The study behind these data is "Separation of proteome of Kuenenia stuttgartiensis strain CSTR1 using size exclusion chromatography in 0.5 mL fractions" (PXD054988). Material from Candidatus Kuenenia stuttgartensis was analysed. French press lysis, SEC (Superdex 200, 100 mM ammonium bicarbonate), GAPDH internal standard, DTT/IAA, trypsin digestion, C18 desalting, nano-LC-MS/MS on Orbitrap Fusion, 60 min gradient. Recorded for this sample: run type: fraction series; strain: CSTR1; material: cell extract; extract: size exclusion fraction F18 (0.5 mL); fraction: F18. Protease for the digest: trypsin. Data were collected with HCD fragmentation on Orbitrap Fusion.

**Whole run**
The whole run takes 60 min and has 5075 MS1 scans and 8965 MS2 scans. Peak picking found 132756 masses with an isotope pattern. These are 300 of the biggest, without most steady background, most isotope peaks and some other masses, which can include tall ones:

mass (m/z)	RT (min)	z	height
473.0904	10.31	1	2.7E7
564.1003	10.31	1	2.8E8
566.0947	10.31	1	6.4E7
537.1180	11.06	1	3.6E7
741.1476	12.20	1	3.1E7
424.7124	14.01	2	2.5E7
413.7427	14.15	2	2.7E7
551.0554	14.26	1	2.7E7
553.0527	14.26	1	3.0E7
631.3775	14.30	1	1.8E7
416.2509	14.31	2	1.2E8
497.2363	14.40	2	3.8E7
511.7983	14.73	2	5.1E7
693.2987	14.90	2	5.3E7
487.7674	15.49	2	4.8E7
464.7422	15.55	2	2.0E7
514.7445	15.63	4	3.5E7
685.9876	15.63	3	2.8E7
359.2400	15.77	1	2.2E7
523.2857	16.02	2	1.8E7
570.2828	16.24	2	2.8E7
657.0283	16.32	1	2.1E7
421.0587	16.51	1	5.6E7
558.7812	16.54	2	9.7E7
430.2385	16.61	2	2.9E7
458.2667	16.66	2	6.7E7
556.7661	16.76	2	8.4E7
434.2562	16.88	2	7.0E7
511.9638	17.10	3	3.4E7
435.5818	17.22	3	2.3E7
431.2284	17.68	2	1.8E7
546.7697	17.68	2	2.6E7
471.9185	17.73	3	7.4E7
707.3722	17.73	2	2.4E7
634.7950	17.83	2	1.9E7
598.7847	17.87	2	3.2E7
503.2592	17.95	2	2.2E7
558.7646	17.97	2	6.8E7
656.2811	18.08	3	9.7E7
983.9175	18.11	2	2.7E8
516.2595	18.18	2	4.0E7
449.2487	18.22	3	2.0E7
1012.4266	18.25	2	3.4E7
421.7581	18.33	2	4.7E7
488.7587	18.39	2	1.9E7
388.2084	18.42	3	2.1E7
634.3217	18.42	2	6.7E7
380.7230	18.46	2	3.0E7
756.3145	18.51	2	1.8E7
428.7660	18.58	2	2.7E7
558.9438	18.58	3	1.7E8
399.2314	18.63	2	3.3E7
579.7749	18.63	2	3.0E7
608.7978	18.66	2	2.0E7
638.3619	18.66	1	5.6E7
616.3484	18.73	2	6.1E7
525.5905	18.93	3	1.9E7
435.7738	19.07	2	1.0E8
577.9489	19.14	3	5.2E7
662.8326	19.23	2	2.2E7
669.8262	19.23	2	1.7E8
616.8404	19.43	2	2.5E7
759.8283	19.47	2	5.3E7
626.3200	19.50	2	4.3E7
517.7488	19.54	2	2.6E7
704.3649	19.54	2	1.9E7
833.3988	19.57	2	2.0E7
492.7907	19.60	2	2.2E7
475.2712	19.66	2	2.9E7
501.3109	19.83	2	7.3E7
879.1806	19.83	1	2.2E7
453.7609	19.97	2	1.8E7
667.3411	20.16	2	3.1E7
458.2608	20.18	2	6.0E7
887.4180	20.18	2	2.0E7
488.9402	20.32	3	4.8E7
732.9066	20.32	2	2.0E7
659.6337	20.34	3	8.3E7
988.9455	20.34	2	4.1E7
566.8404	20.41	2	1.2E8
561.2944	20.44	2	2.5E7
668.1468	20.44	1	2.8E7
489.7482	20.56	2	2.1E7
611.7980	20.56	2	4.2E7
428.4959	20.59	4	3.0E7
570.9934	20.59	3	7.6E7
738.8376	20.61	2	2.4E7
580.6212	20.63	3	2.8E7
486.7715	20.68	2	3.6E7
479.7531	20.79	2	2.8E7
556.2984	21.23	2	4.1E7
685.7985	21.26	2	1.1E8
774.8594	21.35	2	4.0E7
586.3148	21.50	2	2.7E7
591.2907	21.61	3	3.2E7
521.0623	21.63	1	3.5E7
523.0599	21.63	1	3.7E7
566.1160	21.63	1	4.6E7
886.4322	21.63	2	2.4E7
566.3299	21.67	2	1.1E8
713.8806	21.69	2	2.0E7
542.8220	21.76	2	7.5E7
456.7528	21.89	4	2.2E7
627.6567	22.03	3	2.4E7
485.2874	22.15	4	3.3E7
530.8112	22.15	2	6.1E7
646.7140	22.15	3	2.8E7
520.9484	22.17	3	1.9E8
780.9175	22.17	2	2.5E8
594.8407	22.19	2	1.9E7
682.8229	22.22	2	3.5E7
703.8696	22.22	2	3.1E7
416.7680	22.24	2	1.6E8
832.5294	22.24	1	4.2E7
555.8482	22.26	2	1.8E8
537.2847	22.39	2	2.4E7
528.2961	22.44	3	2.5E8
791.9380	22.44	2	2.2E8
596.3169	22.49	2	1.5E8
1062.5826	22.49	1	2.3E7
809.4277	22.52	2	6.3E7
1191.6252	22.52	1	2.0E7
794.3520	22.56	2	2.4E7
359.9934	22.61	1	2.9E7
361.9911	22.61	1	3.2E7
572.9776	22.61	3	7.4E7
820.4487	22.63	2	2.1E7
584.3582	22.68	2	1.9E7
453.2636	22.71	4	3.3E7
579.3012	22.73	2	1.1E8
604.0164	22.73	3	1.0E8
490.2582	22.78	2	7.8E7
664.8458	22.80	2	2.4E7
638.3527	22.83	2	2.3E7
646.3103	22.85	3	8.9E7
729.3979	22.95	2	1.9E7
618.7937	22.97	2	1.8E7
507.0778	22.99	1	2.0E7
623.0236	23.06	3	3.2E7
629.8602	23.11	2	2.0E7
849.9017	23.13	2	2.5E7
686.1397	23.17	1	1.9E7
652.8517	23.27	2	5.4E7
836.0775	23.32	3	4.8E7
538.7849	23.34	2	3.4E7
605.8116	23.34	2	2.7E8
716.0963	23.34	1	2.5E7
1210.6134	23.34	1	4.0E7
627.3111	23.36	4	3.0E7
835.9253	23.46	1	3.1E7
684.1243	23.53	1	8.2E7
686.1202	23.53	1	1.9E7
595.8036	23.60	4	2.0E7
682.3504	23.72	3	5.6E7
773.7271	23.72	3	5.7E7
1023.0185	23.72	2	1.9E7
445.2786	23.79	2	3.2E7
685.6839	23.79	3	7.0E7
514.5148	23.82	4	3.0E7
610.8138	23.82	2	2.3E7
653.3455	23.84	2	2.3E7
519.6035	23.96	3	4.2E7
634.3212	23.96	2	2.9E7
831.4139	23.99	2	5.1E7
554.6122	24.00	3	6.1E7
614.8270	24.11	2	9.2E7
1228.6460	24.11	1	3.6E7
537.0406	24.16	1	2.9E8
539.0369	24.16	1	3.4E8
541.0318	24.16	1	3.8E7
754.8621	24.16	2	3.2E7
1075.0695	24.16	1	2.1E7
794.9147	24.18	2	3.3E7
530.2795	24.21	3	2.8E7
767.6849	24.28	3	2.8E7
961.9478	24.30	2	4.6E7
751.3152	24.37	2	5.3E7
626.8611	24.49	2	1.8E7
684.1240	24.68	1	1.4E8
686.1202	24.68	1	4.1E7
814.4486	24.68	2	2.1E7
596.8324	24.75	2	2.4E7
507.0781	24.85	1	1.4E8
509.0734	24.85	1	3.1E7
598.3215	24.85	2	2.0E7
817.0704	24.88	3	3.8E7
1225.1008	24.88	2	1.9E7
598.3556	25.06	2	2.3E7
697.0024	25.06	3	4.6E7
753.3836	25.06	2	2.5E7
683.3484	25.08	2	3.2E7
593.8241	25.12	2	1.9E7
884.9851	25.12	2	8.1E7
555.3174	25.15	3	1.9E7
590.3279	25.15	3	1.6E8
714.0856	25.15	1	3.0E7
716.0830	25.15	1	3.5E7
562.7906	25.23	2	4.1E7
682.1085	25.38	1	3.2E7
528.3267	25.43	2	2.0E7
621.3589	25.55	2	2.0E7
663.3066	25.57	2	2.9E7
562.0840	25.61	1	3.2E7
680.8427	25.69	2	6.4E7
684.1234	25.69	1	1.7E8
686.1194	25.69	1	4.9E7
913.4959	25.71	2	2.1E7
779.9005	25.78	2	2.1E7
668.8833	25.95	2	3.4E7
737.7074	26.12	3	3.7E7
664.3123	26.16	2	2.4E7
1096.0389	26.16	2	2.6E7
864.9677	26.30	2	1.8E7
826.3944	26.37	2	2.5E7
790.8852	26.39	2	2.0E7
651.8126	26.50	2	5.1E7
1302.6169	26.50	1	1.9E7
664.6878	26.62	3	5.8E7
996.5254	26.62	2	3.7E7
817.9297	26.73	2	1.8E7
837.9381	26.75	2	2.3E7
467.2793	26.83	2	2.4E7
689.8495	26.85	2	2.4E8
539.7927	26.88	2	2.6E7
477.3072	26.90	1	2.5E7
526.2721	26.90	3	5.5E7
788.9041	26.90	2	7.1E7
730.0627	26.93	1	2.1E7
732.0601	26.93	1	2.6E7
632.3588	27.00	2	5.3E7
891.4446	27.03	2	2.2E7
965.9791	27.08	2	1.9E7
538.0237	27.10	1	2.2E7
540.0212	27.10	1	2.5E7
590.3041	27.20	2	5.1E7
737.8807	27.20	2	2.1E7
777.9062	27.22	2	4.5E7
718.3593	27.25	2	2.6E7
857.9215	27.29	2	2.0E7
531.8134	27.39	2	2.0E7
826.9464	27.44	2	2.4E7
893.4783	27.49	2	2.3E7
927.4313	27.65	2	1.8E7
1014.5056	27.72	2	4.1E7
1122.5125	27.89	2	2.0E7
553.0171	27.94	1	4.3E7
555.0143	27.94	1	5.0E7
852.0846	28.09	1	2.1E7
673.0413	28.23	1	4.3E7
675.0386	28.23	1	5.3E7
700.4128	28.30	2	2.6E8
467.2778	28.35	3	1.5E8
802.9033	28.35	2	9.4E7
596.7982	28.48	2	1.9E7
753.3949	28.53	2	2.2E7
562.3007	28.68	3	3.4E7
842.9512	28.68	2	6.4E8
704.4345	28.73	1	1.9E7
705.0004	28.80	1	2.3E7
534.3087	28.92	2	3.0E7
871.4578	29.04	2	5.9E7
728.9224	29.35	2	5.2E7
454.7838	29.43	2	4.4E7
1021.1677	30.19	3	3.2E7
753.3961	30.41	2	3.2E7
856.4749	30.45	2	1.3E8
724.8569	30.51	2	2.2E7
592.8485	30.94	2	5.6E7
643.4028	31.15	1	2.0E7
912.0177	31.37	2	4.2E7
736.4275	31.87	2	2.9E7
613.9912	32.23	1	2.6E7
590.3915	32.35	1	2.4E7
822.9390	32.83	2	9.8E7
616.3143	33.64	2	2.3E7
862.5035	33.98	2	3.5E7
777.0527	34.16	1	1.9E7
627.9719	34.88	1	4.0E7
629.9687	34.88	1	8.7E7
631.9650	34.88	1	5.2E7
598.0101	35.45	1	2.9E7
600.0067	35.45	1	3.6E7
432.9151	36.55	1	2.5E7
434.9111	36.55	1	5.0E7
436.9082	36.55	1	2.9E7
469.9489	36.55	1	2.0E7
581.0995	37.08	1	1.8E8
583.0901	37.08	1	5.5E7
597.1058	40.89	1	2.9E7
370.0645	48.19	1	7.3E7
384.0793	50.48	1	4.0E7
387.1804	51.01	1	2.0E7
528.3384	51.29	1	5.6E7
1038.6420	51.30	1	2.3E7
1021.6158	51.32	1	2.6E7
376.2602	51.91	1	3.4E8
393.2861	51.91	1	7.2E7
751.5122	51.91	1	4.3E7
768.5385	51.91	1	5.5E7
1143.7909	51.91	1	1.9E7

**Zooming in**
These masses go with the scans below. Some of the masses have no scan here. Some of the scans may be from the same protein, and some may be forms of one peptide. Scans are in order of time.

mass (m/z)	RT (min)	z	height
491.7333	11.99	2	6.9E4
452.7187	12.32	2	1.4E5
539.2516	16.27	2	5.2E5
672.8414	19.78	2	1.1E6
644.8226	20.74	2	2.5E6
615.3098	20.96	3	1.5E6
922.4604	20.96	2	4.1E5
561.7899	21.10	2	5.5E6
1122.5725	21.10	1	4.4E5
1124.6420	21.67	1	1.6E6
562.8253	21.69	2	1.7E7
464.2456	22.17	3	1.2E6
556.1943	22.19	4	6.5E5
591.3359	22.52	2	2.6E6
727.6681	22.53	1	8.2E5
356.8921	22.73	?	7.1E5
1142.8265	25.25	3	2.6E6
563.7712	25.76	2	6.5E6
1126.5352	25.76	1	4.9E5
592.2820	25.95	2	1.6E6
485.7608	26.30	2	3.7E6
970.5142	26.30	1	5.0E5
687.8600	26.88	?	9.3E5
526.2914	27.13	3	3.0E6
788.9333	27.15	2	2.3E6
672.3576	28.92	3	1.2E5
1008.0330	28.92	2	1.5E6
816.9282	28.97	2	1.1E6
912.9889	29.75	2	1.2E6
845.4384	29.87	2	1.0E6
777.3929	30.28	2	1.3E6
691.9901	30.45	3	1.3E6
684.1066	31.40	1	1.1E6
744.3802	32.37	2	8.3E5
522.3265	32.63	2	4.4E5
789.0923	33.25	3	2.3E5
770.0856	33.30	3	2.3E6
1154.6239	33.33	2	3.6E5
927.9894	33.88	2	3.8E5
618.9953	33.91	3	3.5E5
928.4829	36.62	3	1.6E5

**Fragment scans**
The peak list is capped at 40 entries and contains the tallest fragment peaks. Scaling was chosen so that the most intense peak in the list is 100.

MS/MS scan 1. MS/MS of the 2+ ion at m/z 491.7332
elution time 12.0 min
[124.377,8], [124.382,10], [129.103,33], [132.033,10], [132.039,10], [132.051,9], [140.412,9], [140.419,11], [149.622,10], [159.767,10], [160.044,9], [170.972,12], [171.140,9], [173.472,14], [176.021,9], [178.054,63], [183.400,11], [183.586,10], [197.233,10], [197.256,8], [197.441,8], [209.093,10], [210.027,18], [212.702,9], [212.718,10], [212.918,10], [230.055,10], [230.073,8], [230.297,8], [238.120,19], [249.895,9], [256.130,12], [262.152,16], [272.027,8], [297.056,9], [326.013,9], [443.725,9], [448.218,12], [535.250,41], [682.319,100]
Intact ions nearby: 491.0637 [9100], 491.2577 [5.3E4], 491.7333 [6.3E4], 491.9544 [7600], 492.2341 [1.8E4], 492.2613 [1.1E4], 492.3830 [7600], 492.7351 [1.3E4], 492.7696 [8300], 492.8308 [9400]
Annotation: y6 682.319 | b4 535.250 | y2 262.152 | b3 448.218
Putative peptide: [Carbamidomethyl]-DKFSGESR (toss-up)

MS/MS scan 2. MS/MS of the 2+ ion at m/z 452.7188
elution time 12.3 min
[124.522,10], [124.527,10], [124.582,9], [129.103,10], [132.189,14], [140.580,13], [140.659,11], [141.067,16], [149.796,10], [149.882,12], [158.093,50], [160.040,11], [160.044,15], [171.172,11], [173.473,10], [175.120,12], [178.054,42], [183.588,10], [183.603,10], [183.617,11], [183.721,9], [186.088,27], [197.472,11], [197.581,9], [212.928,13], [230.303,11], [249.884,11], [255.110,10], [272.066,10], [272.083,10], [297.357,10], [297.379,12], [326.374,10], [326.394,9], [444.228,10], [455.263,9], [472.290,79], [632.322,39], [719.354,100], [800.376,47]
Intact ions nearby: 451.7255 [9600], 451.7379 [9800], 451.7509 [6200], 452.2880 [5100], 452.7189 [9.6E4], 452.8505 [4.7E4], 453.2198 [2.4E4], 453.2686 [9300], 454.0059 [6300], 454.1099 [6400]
Annotation: y6 719.354 | y4 472.290 | a2 158.093 | y5 632.322 | b2 186.088 | y1 175.120 | b3-H2O 255.110 | y4-NH3 455.263
Putative peptide: NASC[Carbamidomethyl]PISR (near certain)

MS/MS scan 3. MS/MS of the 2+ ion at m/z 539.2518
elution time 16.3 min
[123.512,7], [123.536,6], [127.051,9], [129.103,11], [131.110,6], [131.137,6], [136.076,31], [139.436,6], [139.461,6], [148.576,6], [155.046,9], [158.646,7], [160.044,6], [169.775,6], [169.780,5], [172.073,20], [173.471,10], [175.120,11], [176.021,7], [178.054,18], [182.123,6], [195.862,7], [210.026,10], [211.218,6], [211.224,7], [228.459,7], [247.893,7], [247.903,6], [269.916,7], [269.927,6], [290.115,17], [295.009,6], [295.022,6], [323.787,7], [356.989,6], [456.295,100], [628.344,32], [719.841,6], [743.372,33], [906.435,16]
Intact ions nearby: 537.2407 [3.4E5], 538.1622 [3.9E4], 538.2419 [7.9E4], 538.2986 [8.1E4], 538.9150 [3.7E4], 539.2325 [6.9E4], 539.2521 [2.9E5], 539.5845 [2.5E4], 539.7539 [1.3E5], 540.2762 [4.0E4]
Annotation: y4 456.295 | y7 743.372 | y6 628.344 | immonium Y 136.076 | b2 172.073 | y8 906.435 | y1 175.120 | b2-NH3 155.046
Putative peptide: GNYDGDPALR (near certain)

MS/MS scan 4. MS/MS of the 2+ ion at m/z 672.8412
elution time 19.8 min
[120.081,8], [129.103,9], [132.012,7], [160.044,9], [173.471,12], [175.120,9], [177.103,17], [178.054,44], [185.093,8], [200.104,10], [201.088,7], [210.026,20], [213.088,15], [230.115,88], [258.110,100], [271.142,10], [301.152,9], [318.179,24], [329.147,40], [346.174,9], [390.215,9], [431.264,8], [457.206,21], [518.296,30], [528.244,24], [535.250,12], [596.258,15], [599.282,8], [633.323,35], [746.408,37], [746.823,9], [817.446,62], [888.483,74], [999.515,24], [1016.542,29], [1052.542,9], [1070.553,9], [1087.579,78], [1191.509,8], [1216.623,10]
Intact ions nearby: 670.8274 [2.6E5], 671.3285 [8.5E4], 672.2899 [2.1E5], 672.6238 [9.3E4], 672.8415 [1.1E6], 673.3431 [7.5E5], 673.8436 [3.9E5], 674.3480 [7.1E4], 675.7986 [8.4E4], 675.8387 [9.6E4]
Annotation: b2 258.110 | a2 230.115 | y11 1087.579 | y9 888.483 | y8 817.446 | b3 329.147 | y7 746.408 | y6 633.323 | y5 518.296 | y10 1016.542 | y10-NH3 999.515 | y3 318.179 | b5 528.244 | b4 457.206 | internal-AQ 200.104 | internal-AQA 271.142 | y12 1216.623 | a3 301.152 | y11-NH3 1070.553 | y1-H2O 129.103 | b6 599.282 | y4 431.264 | internal-EA 201.088
Putative peptide: [Carbamidomethyl]-AEAQAALDSLNGK (very likely)

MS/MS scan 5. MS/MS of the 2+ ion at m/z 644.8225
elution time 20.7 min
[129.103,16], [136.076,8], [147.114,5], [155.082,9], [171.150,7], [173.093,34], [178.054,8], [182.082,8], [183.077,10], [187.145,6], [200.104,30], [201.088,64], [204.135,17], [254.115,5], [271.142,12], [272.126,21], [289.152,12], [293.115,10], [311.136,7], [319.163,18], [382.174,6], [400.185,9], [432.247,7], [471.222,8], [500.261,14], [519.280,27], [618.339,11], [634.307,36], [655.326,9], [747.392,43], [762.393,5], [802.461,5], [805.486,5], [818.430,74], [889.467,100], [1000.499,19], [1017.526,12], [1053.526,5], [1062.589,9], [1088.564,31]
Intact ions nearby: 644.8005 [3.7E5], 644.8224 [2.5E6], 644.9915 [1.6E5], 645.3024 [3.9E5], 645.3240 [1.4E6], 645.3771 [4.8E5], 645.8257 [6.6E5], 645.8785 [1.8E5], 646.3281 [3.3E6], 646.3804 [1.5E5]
Annotation: y9 889.467 | y8 818.430 | b2 201.088 | y7 747.392 | y6 634.307 | a2 173.093 | y11 1088.564 | internal-AQ 200.104 | y5 519.280 | b3 272.126 | y10-NH3 1000.499 | y3 319.163 | y2 204.135 | y1-H2O 129.103 | y10-H2O 2+ 500.261 | internal-AQA 271.142 | y10 1017.526 | b2-H2O 183.077 | b4 400.185 | b5 471.222 | y4 432.247 | b4-H2O 382.174 | b3-H2O 254.115 | y1 147.114
Putative peptide: AEAQAALDSLN[Deamidated]GK (near certain)

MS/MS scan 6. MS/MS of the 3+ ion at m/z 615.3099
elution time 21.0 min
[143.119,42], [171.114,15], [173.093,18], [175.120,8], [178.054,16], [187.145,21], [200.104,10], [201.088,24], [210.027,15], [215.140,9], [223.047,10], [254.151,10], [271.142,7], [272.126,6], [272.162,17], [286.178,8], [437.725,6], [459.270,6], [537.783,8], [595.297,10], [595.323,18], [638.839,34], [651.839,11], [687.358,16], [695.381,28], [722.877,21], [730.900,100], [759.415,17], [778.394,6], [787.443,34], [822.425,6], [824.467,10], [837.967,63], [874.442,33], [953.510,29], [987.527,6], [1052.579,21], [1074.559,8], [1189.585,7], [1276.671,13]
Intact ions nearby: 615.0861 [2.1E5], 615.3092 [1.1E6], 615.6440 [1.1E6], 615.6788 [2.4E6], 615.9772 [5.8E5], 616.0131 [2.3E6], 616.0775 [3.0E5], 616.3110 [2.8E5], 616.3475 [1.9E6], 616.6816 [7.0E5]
Relative to scan 5, this peptide measures about 555.28 Da heavier. Recurring here: scan 5's b2 and b3. Moved by the same mass: that scan's y2 to 759.415 (y7 here), y3 to 874.442 (y8 here), y4 to 987.527 (y9 here), y5 to 1074.559 (y10 here), y6 to 1189.585 (y11 here).
Annotation: y8 874.442 | b2 201.088 | y14 2+ 722.877 | a2 173.093 | y7 759.415 | y13 2+ 687.358 | y12 2+ 651.839 | y11 2+ 595.297 | y10 1074.559 | y1 175.120 | y10 2+ 537.783 | y11 1189.585 | internal-AQA 271.142 | y4 459.270 | y16 2+ 822.425 | y15-NH3 2+ 778.394 | y9 987.527 | y8 2+ 437.725 | b3 272.126
Putative peptide: AEAQAALDSLN[Deamidated]GKDLNGR (near certain)

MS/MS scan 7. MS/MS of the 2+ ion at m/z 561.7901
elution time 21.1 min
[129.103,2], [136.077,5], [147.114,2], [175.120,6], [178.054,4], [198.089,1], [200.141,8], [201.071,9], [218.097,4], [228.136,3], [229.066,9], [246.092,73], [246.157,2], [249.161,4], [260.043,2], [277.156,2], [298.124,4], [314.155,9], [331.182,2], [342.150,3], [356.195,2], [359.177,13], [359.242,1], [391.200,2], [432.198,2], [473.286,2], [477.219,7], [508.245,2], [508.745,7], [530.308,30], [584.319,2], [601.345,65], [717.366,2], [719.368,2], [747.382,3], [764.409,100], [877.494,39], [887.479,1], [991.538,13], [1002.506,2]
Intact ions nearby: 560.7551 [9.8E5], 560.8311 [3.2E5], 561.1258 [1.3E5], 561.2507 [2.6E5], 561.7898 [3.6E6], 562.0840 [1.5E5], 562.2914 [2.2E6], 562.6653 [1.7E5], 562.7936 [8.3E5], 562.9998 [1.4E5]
Annotation: y7 764.409 | b2 246.092 | y6 601.345 | y8 877.494 | y5 530.308 | b3 359.177 | y9 991.538 | b2-NH3 229.066 | internal-NI-CO 200.141 | y1 175.120 | immonium Y 136.077 | internal-IY-CO 249.161 | a2 218.097 | internal-NI 228.136 | y7-NH3 747.382 | b3-NH3 342.150 | y4 473.286 | y2 246.157 | y6-NH3 584.319 | a3 331.182 | internal-IY 277.156 | internal-NIY 391.200 | internal-AGNL 356.195 | y3 359.242
Putative peptide: MNIYAGNLAR (near certain)

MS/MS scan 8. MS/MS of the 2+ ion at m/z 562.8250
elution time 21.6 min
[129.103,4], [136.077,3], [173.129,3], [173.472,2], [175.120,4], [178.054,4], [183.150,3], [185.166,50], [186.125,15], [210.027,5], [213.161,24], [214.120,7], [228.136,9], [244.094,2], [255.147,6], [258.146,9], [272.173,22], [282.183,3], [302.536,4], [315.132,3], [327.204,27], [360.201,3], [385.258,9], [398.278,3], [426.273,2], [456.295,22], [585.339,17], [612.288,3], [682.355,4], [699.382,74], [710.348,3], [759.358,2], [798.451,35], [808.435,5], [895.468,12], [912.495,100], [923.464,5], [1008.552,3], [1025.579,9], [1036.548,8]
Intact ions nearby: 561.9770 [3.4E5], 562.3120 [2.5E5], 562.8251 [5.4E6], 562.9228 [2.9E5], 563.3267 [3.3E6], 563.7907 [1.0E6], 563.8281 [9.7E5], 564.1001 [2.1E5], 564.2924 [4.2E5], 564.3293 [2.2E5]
Annotation: y8 912.495 | y6 699.382 | a2 185.166 | y7 798.451 | b3 327.204 | b2 213.161 | y2 272.173 | y4 456.295 | y5 585.339 | internal-NV-CO 186.125 | y8-NH3 895.468 | y9 1025.579 | internal-LN 228.136 | y3 385.258 | internal-NV 214.120 | y2-NH3 255.147 | y6-NH3 682.355 | y1 175.120 | a4 398.278 | y9-NH3 1008.552 | internal-NEA 315.132 | internal-ALP 282.183 | b4 426.273 | internal-NE 244.094
Putative peptide: VLNVNEALPR (near certain)

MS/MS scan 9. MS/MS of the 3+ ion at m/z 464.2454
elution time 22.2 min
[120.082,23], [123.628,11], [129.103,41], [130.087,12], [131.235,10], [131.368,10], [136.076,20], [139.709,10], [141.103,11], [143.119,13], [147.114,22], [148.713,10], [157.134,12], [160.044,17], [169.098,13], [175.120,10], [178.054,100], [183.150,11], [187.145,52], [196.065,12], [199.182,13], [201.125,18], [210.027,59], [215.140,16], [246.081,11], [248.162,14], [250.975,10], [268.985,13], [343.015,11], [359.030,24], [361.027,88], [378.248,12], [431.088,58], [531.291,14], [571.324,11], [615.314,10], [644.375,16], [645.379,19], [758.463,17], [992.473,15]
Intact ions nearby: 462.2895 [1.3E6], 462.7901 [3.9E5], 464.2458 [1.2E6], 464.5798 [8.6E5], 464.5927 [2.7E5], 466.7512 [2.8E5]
Annotation: none
Putative peptide: unknown

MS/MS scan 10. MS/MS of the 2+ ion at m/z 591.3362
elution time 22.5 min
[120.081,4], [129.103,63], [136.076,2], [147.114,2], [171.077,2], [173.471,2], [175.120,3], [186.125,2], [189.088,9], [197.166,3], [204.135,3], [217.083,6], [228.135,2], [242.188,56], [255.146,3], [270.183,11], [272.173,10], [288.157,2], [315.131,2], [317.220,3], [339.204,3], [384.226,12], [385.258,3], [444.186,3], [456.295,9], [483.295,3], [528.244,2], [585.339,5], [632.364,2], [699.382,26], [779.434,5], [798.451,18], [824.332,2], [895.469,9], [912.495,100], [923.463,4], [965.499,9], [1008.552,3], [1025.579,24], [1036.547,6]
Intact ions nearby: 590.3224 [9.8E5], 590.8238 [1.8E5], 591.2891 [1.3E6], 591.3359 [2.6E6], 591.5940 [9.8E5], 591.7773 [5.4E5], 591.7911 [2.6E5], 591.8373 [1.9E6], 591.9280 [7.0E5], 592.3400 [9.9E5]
Against scan 8, the neutral mass is about 57.02 Da heavier. Recurring here: scan 8's y2, y3, y4, y5, y6, y7, y8 and y9. Moved by the same mass: that scan's b2 to 270.183, b3 to 384.226, b4 to 483.295.
Annotation: y8 912.495 | a1 129.103 | a2 242.188 | y6 699.382 | y9 1025.579 | y7 798.451 | b3 384.226 | b2 270.183 | y2 272.173 | y8-NH3 895.469 | y4 456.295 | y5 585.339 | y2-NH3 255.146 | y3 385.258 | y1 175.120 | y9-NH3 1008.552 | b4 483.295 | internal-LN 228.135 | internal-NEA 315.131
Putative peptide: [Carbamidomethyl]-VLNVNEALPR (very likely)

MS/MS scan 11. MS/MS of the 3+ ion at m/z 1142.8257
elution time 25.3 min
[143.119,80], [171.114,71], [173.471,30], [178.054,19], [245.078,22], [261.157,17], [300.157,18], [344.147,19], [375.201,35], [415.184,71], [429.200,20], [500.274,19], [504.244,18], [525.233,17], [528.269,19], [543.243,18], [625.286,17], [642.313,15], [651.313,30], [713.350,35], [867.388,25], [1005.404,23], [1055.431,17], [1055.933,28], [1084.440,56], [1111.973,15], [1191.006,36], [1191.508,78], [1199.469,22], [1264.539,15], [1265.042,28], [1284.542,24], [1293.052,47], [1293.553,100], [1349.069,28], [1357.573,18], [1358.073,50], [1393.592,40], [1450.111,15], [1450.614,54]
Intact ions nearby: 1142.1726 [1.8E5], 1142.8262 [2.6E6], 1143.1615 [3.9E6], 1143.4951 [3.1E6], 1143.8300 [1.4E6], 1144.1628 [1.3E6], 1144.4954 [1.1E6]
Annotation: y23 2+ M+1 1293.553 | a2 143.119 | y21 2+ M+1 1191.508 | b4 415.184 | b2 171.114 | y9 1084.440 | y24 2+ M+1 1358.073 | y23 2+ 1293.052 | y21 2+ 1191.006 | b7 713.350 | y3 375.201 | y5 651.313 | y22 2+ M+1 1265.042 | y24-NH3 2+ 1349.069 | y18 2+ M+1 1055.933 | y7 867.388 | y23-NH3 2+ 1284.542 | y10 1199.469 | internal-ED 245.078 | internal-VED 344.147 | b5 528.269 | a5 500.274 | y24 2+ 1357.573 | b3 300.157 | y4 504.244 | y18 2+ 1055.431 | y2 261.157 | b6-NH3 625.286 | y26 2+ 1450.111 | y22 2+ 1264.539 | b6 642.313 | y19 2+ 1111.973
Putative peptide: AVEDLNAEGFGTLTSQDHQDVDGC[Carbamidomethyl]SEFENNK (near certain)

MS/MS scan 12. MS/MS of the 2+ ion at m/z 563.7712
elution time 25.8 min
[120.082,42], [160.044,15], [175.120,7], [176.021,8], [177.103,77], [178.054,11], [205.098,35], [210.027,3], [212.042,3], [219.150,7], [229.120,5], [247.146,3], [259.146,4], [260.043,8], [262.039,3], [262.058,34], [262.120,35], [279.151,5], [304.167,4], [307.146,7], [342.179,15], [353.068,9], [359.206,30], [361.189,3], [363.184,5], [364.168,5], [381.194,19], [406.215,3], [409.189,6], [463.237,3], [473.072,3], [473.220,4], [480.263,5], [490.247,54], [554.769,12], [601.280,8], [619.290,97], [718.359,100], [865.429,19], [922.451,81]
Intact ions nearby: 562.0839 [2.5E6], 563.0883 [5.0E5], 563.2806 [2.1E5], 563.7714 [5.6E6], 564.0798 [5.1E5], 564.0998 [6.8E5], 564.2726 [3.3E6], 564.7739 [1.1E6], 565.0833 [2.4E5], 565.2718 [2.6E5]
Annotation: y6 718.359 | y5 619.290 | y8 922.451 | a2 177.103 | y4 490.247 | immonium F 120.082 | b2 205.098 | b3 262.120 | y3 359.206 | a4 381.194 | y7 865.429 | y3-NH3 342.179 | precursor-H2O 2+ 554.769 | y5-H2O 601.280 | y1 175.120 | internal-FV-CO 219.150 | b4 409.189 | internal-VE 229.120 | internal-GFV 304.167 | y4-NH3 473.220 | internal-FV 247.146
Putative peptide: GFGFVEMPSR (near certain)

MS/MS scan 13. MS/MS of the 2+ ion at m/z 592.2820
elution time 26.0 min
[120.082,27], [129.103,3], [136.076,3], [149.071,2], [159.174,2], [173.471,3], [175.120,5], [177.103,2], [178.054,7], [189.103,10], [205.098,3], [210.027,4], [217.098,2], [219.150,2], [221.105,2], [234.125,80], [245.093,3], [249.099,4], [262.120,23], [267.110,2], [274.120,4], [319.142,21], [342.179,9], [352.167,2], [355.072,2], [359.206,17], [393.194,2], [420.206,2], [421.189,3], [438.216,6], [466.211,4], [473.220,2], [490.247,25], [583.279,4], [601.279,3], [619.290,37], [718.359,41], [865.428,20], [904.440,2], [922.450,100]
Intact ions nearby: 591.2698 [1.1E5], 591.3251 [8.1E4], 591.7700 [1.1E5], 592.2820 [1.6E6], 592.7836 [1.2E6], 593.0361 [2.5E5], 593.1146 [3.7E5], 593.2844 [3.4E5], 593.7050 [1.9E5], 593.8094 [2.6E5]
Compared with scan 12, this peptide measures about 57.02 Da heavier. Recurring here: scan 12's y1, y3, y4, y5, y6, y7 and y8. Shifted by that mass: scan 12's b2 to 262.120, b3 to 319.142, b4 to 466.211.
Annotation: y8 922.450 | a2 234.125 | y6 718.359 | y5 619.290 | immonium F 120.082 | y4 490.247 | b2 262.120 | b3 319.142 | y7 865.428 | y3 359.206 | y3-NH3 342.179 | a4 438.216 | y1 175.120 | b4 466.211 | precursor-H2O 2+ 583.279 | internal-FG 205.098 | y5-H2O 601.279 | internal-FGF 352.167 | y4-NH3 473.220 | internal-FG-CO 177.103 | y8-H2O 904.440
Putative peptide: [Carbamidomethyl]-GFGFVEMPSR (likely)

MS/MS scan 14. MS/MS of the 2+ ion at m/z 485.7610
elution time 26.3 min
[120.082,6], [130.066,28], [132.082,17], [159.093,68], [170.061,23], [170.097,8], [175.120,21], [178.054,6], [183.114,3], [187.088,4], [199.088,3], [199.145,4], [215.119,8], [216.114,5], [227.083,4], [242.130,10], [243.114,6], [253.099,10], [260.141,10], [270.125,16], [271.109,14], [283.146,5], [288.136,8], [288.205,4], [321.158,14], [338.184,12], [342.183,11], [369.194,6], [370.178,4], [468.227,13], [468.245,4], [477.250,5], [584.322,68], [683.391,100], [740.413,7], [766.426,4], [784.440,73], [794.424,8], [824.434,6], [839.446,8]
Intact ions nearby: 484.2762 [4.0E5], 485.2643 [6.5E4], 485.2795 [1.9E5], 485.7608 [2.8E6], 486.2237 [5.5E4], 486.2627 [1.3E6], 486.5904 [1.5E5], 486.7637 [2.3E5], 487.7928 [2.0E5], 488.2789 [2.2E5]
Annotation: y5 683.391 | y6 784.440 | y4 584.322 | immonium W 159.093 | y1 175.120 | b2-H2O 270.125 | y2-NH3 321.158 | y3-NH3 468.227 | y2 338.184 | a2 260.141 | b2 288.136 | immonium F 120.082 | b3-H2O 369.194 | precursor-NH3 2+ 477.250 | y6-H2O 766.426 | internal-VV 199.145
Putative peptide: WTVVFYR (near certain)

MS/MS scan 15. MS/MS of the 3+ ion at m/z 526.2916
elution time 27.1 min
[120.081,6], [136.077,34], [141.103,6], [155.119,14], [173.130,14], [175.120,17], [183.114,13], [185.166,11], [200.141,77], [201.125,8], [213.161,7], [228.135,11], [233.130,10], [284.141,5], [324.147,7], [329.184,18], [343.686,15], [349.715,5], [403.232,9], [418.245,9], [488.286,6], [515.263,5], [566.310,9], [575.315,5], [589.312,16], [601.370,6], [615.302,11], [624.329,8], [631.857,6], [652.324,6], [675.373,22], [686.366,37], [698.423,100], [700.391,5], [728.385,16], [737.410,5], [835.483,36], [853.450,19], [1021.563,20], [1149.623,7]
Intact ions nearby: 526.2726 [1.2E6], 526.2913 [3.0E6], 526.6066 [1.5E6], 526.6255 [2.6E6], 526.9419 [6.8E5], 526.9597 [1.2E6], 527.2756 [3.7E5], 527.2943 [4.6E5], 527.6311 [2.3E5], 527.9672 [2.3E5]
Annotation: y6 698.423 | a2 200.141 | y7 835.483 | y11 2+ 675.373 | y8 1021.563 | internal-SIQ 329.184 | y1 175.120 | internal-IS-CO 173.130 | internal-IS-H2O 183.114 | b2 228.135 | y7 2+ 418.245 | y9-H2O 2+ 566.310 | internal-IS 201.125 | internal-WH 324.147 | y9 1149.623 | y4 488.286 | y5 601.370 | y10 2+ 631.857 | y6 2+ 349.715 | internal-SIQW 515.263 | y9 2+ 575.315
Putative peptide: NISIQWHPLALER (near certain)
Looks chimeric with: KEDEILYPWIDR, charge 3, m/z 526.27; its peaks: y3 403.232 | y4 589.312 | b5 615.302 | y5 686.366 | b6 728.385

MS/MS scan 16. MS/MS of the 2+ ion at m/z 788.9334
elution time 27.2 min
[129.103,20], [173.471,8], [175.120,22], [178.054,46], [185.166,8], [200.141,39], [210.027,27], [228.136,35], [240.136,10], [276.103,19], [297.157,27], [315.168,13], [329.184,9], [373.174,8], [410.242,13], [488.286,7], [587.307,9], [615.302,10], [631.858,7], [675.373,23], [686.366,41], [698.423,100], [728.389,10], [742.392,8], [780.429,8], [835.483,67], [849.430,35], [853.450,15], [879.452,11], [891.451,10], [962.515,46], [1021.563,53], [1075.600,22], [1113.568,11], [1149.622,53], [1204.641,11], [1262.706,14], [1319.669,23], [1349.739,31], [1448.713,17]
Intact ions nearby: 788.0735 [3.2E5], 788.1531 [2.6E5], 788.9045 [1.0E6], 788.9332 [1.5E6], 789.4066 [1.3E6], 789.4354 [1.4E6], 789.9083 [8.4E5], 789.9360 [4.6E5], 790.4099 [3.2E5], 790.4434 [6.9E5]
The same neutral mass as scan 15, in a different charge state and at about the same time. Recurring here: scan 15's y1, y4, y6, y7, y8, y9, y10 2+ and y11 2+.
Annotation: y6 698.423 | y7 835.483 | y9 1149.622 | y8 1021.563 | a2 200.141 | b2 228.136 | y11 1349.739 | b3-H2O 297.157 | y11 2+ 675.373 | y1 175.120 | y10 1262.706 | b3 315.168 | b4-H2O 410.242 | b7 879.452 | internal-SIQ 329.184 | precursor-NH3 2+ 780.429 | b6 742.392 | y4 488.286 | y10 2+ 631.858
Putative peptide: NISIQWHPLALER (near certain)
Looks chimeric with: KEDEILYPWIDR, charge 2, m/z 788.90; its peaks: b3 373.174 | b5 615.302 | y5 686.366 | b6 728.389 | y6 849.430 | b7 891.451 | y7 962.515 | y8 1075.600 | y9 1204.641 | y10 1319.669 | y11 1448.713

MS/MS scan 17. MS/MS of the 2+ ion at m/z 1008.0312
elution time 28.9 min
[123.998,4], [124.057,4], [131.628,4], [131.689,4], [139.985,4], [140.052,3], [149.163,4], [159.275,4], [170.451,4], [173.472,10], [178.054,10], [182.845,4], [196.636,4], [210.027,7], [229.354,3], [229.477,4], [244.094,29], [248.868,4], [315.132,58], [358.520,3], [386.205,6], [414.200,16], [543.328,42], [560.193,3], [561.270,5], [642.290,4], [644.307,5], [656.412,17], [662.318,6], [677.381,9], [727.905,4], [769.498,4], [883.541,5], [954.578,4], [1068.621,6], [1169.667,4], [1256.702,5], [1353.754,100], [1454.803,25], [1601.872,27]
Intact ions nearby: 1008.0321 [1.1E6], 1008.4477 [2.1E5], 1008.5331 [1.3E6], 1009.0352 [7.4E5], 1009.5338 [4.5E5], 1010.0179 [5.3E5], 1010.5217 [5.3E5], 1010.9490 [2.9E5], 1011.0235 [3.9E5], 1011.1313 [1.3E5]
Annotation: y13 1353.754 | b3 315.132 | y5 543.328 | b2 244.094 | y15 1601.872 | y14 1454.803 | y6 656.412 | b4 414.200 | y13 2+ 677.381 | a4 386.205 | b6 662.318 | y10 1068.621 | y12 1256.702 | b6-H2O 644.307 | y8 883.541 | b5 561.270 | y9 954.578 | y11 1169.667 | y7 769.498 | y14 2+ 727.905
Putative peptide: DQAVFTPSTNANILPGITR (near certain)

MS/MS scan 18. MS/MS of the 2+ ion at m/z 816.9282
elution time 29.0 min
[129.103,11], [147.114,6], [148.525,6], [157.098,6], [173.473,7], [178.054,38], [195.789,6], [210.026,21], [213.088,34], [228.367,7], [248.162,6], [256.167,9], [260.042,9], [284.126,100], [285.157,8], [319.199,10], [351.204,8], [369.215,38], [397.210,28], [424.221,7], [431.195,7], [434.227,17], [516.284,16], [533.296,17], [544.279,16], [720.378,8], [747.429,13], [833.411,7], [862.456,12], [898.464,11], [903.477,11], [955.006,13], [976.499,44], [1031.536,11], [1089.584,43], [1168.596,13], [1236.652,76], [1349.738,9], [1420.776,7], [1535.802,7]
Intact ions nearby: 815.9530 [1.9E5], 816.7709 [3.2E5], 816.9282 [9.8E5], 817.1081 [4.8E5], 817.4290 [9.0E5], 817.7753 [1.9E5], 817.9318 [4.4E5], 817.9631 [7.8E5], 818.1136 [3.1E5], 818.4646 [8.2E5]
Annotation: b3 284.126 | y11 1236.652 | y9 976.499 | y10 1089.584 | a4 369.215 | b2 213.088 | b4 397.210 | y5 533.296 | y4 434.227 | a5 516.284 | b5 544.279 | y7 747.429 | y8 862.456 | y1-H2O 129.103 | y3 319.199 | y12 1349.738 | y13 1420.776 | y14 1535.802 | y2 248.162 | y1 147.114
Putative peptide: PDAIFLNDTIVDATK (near certain)

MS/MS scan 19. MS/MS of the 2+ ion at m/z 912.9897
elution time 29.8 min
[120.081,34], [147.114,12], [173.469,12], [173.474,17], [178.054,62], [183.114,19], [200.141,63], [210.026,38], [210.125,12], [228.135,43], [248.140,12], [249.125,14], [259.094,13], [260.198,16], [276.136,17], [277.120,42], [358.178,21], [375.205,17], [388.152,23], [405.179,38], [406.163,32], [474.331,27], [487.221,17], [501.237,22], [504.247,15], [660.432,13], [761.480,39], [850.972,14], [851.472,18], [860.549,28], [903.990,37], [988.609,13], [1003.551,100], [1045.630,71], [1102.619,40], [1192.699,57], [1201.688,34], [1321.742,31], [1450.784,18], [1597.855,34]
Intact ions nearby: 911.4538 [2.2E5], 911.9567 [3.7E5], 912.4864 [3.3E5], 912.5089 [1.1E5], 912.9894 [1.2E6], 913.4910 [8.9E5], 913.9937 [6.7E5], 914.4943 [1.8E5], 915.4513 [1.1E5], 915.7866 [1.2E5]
Annotation: y10 1045.630 | a2 200.141 | y11 1192.699 | b2 228.135 | internal-FE 277.120 | y7 761.480 | precursor-H2O 2+ 903.990 | y14 1597.855 | immonium F 120.081 | internal-FEE 406.163 | y12 1321.742 | y8 860.549 | y4 474.331 | internal-FEE-H2O 388.152 | b3-NH3 358.178 | y13 1450.784 | b4-NH3 487.221 | b3 375.205 | y2 260.198 | b4 504.247 | internal-FE-CO 249.125 | y9 988.609 | internal-EE 259.094 | y6 660.432 | y1 147.114 | b2-H2O 210.125
Putative peptide: QVFEEFGQVTSVTIIK (near certain)

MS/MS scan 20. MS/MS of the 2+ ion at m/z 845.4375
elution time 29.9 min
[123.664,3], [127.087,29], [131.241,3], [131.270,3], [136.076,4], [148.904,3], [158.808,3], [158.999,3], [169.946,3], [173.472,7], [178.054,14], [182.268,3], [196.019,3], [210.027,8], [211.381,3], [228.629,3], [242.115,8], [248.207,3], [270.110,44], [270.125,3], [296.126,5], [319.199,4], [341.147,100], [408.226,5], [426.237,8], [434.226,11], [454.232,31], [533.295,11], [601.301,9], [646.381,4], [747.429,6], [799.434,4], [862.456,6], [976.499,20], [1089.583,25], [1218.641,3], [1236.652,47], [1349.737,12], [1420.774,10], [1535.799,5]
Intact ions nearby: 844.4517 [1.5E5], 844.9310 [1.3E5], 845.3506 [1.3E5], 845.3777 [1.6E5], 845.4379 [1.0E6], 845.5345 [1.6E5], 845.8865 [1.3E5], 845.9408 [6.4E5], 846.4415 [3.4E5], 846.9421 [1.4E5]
Relative to scan 18, the neutral mass is about 57.02 Da heavier. Recurring here: scan 18's y7, y8, y9, y10, y11, y12, y13 and y14. Shifted by that mass: scan 18's b2 to 270.110, b3 to 341.147, b4 to 454.232, b5 to 601.301.
Annotation: b3 341.147 | y11 1236.652 | b2 270.110 | b4 454.232 | a1 127.087 | y10 1089.583 | y9 976.499 | y12 1349.737 | y5 533.295 | y4 434.226 | y13 1420.774 | b5 601.301 | a4 426.237 | a2 242.115 | y8 862.456 | y7 747.429 | y14 1535.799 | y3 319.199 | y6 646.381 | y11-H2O 1218.641
Putative peptide: [Carbamidomethyl]-PDAIFLNDTIVDATK (very likely)

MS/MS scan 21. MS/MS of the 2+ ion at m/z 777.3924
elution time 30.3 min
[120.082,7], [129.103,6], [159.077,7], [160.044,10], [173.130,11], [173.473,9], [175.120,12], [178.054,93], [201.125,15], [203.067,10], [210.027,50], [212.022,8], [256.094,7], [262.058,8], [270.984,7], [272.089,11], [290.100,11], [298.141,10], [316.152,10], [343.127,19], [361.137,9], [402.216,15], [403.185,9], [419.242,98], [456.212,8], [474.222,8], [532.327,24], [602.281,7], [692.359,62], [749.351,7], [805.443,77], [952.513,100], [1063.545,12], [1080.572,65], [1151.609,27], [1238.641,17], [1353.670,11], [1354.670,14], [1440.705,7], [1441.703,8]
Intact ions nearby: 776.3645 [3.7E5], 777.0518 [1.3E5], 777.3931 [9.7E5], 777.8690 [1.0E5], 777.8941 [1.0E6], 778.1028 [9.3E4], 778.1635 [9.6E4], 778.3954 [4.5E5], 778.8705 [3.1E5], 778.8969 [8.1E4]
Annotation: y7 952.513 | y3 419.242 | y6 805.443 | y8 1080.572 | y5 692.359 | y9 1151.609 | y4 532.327 | y10 1238.641 | y3-NH3 402.216 | b2 201.125 | y11 M+1 1354.670 | y1 175.120 | y8-NH3 1063.545 | y11 1353.670 | internal-SDS 290.100 | a2 173.130 | internal-SDS-H2O 272.089 | b3-H2O 298.141 | internal-SD 203.067 | b3 316.152 | b4 403.185 | internal-SDSA 361.137 | b5 474.222 | y12 M+1 1441.703 | b5-H2O 456.212 | immonium F 120.082 | b7 749.351 | y12 1440.705 | internal-SA 159.077 | b6 602.281
Putative peptide: LSDSAQFLC[Carbamidomethyl]IPFR (near certain)

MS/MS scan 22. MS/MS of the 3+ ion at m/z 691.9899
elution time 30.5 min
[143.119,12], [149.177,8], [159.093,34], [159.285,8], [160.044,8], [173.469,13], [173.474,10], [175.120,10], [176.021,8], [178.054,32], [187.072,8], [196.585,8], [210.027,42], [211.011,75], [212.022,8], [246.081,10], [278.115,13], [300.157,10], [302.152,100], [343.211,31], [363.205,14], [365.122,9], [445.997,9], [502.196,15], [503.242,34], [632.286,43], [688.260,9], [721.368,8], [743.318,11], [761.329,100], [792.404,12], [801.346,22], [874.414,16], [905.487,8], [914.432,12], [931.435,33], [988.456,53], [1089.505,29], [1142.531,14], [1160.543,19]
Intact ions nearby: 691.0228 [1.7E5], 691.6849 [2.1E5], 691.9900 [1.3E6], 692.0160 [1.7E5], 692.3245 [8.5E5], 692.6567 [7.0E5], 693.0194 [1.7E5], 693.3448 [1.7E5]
Annotation: y6 761.329 | y9 988.456 | y5 632.286 | y4 503.242 | immonium W 159.093 | y8 931.435 | y3 343.211 | y10 1089.505 | b7 801.346 | y11 1160.543 | y7 874.414 | b4 502.196 | y11-H2O 1142.531 | b8 914.432 | y6-H2O 743.318 | y1 175.120 | internal-ADL 300.157 | b6 688.260 | b2 187.072
Putative peptide: ADWEADLLATGGIEEC[Carbamidomethyl]PAR (near certain)

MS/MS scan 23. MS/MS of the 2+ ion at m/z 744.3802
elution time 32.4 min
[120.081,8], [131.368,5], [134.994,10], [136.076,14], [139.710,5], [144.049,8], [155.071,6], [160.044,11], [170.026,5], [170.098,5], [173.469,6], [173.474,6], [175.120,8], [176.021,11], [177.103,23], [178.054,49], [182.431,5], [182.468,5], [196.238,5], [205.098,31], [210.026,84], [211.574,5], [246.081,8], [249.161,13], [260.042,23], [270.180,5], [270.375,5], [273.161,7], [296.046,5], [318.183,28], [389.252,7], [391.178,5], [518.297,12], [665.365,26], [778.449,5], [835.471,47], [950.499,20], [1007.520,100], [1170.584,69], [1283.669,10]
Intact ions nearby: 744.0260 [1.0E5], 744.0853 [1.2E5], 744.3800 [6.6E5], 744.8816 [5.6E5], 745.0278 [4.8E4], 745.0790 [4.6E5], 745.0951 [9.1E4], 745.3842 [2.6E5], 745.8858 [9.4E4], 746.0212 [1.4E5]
Annotation: y9 1007.520 | y10 1170.584 | y7 835.471 | b2 205.098 | b3 318.183 | y5 665.365 | a2 177.103 | y8 950.499 | immonium Y 136.076 | y4 518.297 | y11 1283.669 | y1 175.120 | immonium F 120.081 | y3 389.252 | y6 778.449
Putative peptide: GFLYGDGLFETIR (near certain)

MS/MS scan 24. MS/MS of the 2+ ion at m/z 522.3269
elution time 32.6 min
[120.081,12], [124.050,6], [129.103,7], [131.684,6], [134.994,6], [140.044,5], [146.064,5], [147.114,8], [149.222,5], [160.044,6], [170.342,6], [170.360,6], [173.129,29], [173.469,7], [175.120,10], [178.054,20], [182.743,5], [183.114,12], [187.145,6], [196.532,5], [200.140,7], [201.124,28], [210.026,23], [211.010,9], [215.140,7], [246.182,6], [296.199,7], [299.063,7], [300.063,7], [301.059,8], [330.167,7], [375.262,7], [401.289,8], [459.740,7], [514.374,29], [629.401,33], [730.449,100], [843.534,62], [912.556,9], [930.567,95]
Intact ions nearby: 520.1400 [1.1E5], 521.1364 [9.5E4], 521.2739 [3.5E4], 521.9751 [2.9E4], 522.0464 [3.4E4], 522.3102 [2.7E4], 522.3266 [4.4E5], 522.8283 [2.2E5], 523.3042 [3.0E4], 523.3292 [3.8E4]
Annotation: y6 730.449 | y8 930.567 | y7 843.534 | y5 629.401 | a2 173.129 | y4 514.374 | b2 201.124 | b2-H2O 183.114 | y1 175.120 | y8-H2O 912.556 | y3 401.289 | b3-H2O 296.199 | internal-IT 215.140 | internal-ITD 330.167 | internal-IT-CO 187.145
Putative peptide: ISITDLLLR (near certain)

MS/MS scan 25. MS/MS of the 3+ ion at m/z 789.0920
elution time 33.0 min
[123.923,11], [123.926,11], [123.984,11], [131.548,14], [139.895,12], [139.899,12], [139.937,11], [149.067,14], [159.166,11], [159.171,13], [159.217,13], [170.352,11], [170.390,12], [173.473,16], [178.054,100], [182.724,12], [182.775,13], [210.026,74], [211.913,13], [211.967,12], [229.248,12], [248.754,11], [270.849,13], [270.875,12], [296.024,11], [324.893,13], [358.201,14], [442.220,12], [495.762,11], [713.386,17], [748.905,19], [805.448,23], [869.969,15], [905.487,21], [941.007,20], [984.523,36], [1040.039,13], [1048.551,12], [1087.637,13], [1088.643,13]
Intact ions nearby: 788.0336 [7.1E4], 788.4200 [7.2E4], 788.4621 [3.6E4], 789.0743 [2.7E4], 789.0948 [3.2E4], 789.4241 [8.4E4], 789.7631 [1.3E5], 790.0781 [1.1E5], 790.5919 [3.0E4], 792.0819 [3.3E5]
Annotation: y19 2+ 984.523 | y15 2+ 805.448 | y17 2+ 905.487 | y18 2+ 941.007 | y14 2+ 748.905 | y13 2+ 713.386 | y16 2+ 869.969 | y20-NH3 2+ 1040.039 | y20 2+ 1048.551
Putative peptide: GVIQSAAELAGGYAAH[Carbamidomethyl]NLLSLPR (long shot)

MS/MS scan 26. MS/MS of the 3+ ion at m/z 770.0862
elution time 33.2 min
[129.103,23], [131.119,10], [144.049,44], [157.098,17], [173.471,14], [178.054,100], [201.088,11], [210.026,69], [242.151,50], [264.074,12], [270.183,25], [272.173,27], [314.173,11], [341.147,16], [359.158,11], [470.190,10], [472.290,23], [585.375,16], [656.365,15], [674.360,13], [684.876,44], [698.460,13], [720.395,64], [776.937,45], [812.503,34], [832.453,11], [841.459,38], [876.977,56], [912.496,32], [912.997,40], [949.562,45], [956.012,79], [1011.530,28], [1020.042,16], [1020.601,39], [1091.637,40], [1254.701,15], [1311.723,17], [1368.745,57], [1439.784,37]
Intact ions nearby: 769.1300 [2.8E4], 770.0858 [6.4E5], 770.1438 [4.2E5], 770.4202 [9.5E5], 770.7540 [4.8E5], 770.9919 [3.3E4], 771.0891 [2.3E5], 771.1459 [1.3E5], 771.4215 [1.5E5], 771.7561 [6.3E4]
Annotation: y19 2+ 956.012 | y14 2+ 720.395 | y13 1368.745 | y17 2+ 876.977 | internal-IQ 242.151 | y8 949.562 | y15 2+ 776.937 | y13 2+ 684.876 | y10 1091.637 | y18 2+ M+1 912.997 | y9 1020.601 | y16 2+ 841.459 | y14 1439.784 | y7 812.503 | y18 2+ 912.496 | y20-NH3 2+ 1011.530 | y2 272.173 | b3 270.183 | y4 472.290 | a2 129.103 | y12 1311.723 | b2 157.098 | y5 585.375 | y20 2+ 1020.042 | y12 2+ 656.365 | y11 1254.701 | y6 698.460 | internal-AE 201.088 | y16-H2O 2+ 832.453 | internal-SAAE 359.158 | internal-AEL 314.173
Putative peptide: GVIQSAAELAGGYAAHNLLSLPR (near certain)

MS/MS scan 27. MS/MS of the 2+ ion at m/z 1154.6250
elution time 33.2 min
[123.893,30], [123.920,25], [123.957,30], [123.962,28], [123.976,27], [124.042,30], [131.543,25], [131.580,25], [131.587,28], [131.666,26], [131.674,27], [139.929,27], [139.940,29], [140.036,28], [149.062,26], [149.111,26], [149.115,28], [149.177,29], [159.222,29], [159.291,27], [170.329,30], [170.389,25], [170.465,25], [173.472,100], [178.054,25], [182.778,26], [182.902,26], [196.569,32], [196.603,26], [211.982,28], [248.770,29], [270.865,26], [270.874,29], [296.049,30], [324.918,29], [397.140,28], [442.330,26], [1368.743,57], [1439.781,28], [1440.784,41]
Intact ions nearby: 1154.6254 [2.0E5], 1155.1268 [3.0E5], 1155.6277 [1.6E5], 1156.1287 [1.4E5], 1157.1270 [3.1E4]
Annotation: y13 1368.743 | y14 M+1 1440.784 | y14 1439.781
Putative peptide: GVIQSAAELAGGYAAHNLLSLPR (toss-up)

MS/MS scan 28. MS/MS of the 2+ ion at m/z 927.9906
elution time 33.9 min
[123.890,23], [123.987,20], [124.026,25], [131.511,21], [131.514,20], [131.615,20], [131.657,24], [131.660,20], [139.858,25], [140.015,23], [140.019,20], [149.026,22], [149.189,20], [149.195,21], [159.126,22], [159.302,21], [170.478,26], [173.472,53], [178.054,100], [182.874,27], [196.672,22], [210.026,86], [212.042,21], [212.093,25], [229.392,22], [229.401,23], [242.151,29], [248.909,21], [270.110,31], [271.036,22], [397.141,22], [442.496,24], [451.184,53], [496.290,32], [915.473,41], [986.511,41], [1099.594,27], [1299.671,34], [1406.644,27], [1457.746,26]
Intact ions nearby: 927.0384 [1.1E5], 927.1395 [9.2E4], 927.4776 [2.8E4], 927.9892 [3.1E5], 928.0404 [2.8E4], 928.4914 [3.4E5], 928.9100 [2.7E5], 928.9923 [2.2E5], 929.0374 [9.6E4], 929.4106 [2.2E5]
Relative to scan 26, this peptide measures about 453.27 Da lighter. Moved by the same mass: scan 26's y8 to 496.290 (y4 here), y13 to 915.473 (y9 here), y14 to 986.511 (y10 here).
Annotation: y9 915.473 | y10 986.511 | y13 1299.671 | y4 496.290 | y11 1099.594 | y15 1457.746
Putative peptide: GVIQSAAELAGGYAAHNLL (very likely)

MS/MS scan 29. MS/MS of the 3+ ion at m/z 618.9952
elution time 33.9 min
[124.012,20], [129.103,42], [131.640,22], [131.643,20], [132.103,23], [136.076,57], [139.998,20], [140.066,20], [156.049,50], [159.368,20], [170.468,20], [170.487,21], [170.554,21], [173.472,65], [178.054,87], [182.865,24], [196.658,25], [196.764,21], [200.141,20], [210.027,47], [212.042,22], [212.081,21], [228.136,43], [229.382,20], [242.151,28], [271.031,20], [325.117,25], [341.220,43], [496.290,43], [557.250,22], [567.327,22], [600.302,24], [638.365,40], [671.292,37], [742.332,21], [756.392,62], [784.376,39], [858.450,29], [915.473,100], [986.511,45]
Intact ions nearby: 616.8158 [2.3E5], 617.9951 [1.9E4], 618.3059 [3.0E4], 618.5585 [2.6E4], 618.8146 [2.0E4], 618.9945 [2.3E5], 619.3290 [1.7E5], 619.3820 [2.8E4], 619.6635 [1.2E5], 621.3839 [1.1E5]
The same neutral mass as scan 28, in a different charge state and at about the same time. The peaks in common include scan 28's y4, y9 and y10.
Annotation: y9 915.473 | b8 756.392 | immonium Y 136.076 | y10 986.511 | y3-H2O 341.220 | y4 496.290 | a2 129.103 | y6 638.365 | y8 858.450 | internal-LAG 242.151 | y1 132.103 | y5 567.327
Putative peptide: GVIQSAAELAGGYAAHNLL (very likely)

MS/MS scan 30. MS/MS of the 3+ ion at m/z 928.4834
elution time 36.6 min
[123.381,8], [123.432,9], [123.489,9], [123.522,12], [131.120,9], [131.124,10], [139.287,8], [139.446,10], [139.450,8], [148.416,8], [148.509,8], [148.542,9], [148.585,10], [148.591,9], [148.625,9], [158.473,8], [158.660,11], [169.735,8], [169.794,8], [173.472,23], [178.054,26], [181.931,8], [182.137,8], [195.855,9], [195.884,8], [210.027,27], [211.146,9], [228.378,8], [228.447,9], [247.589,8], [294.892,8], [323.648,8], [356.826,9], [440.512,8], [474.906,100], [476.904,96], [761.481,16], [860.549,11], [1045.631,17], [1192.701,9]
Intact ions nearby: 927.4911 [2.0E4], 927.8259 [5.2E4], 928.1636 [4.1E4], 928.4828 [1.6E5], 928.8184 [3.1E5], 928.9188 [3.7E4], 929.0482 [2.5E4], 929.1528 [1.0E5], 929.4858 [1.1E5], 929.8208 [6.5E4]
Relative to scan 19, the neutral mass is about 958.46 Da heavier. Recurring here: that scan's y7, y8, y10 and y11.
Annotation: y10 1045.631 | y7 761.481 | y8 860.549 | y11 1192.701
Putative peptide: QTTEEELKQVFEEFGQVTSVTIIK (toss-up)

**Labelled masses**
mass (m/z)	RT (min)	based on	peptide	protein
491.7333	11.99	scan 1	[Carbamidomethyl]-DKFSGESR (only a guess)	rdb1, if the peptide is right
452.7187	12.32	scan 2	NASC[Carbamidomethyl]PISR	Branched-chain amino acid aminotransferase (A0A6G7GLJ1)
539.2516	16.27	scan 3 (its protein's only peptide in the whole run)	GNYDGDPALR	folE (rests on one peptide)
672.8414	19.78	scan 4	[Carbamidomethyl]-AEAQAALDSLNGK	rdb1
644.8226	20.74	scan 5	AEAQAALDSLN[Deamidated]GK	rdb1
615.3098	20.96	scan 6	AEAQAALDSLN[Deamidated]GKDLNGR	rdb1
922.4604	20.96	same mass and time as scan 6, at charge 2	AEAQAALDSLN[Deamidated]GKDLNGR	rdb1
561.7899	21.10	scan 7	MNIYAGNLAR	rdb1
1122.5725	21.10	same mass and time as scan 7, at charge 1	MNIYAGNLAR	rdb1
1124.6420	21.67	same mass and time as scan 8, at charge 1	VLNVNEALPR	rdb1
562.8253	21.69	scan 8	VLNVNEALPR	rdb1
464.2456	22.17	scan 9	not assigned	-
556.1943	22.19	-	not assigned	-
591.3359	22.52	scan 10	[Carbamidomethyl]-VLNVNEALPR	rdb1
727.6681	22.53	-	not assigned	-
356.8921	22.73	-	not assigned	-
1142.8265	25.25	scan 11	AVEDLNAEGFGTLTSQDHQDVDGC[Carbamidomethyl]SEFENNK	narI
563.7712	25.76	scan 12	GFGFVEMPSR	rdb1
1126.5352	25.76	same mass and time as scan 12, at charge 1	GFGFVEMPSR	rdb1
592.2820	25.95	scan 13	[Carbamidomethyl]-GFGFVEMPSR (uncertain)	rdb1, if the peptide is right
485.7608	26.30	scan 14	WTVVFYR	narI
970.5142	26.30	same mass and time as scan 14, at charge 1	WTVVFYR	narI
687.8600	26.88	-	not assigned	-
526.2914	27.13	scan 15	NISIQWHPLALER	narI
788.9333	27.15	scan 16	NISIQWHPLALER	narI
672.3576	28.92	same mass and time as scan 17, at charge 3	DQAVFTPSTNANILPGITR	Branched-chain amino acid aminotransferase (A0A6G7GLJ1)
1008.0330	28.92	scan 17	DQAVFTPSTNANILPGITR	Branched-chain amino acid aminotransferase (A0A6G7GLJ1)
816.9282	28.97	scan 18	PDAIFLNDTIVDATK	Branched-chain amino acid aminotransferase (A0A6G7GLJ1)
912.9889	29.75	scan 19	QVFEEFGQVTSVTIIK	rdb1
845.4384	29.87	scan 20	[Carbamidomethyl]-PDAIFLNDTIVDATK	Branched-chain amino acid aminotransferase (A0A6G7GLJ1)
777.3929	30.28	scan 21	LSDSAQFLC[Carbamidomethyl]IPFR	Branched-chain amino acid aminotransferase (A0A6G7GLJ1)
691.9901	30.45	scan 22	ADWEADLLATGGIEEC[Carbamidomethyl]PAR	narI
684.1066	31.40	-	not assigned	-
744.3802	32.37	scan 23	GFLYGDGLFETIR	Branched-chain amino acid aminotransferase (A0A6G7GLJ1)
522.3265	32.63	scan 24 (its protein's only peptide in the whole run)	ISITDLLLR	folB (rests on one peptide)
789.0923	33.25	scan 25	GVIQSAAELAGGYAAH[Carbamidomethyl]NLLSLPR (only a guess)	narI, if the peptide is right
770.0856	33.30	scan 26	GVIQSAAELAGGYAAHNLLSLPR	narI
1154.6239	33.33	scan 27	GVIQSAAELAGGYAAHNLLSLPR (uncertain)	narI, if the peptide is right
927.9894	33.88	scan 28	GVIQSAAELAGGYAAHNLL	narI
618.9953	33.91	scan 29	GVIQSAAELAGGYAAHNLL	narI
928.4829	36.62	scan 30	QTTEEELKQVFEEFGQVTSVTIIK (uncertain)	rdb1, if the peptide is right

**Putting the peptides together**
- Scans 2, 17, 18, 20, 21 and 23: 5 peptides of Branched-chain amino acid aminotransferase (KsCSTR_06980, A0A6G7GLJ1, Kuenenia stuttgartiensis). These scans cover residues 2-16, 25-37, 53-65, 141-148 and 194-212 of its 283 residues.
- Scans 4, 5, 6, 7, 8, 10, 12 and 19: 6 peptides of RNA binding protein (rdb1, Q1PYP7, Kuenenia stuttgartiensis). These scans cover residues 1-10, 19-34 and 43-80 of its 126 residues. Scans 1, 13 and 30 may belong here too.
- Scans 11, 14, 15, 16, 22, 26, 28 and 29: 6 peptides of Nitrite:nitrate oxidoreductase subunit gamma (narI, A0A6G7GKX0, Kuenenia stuttgartiensis). These scans cover residues 168-186, 206-228, 231-268 and 305-317 of its 321 residues. Scans 25 and 27 may belong here too.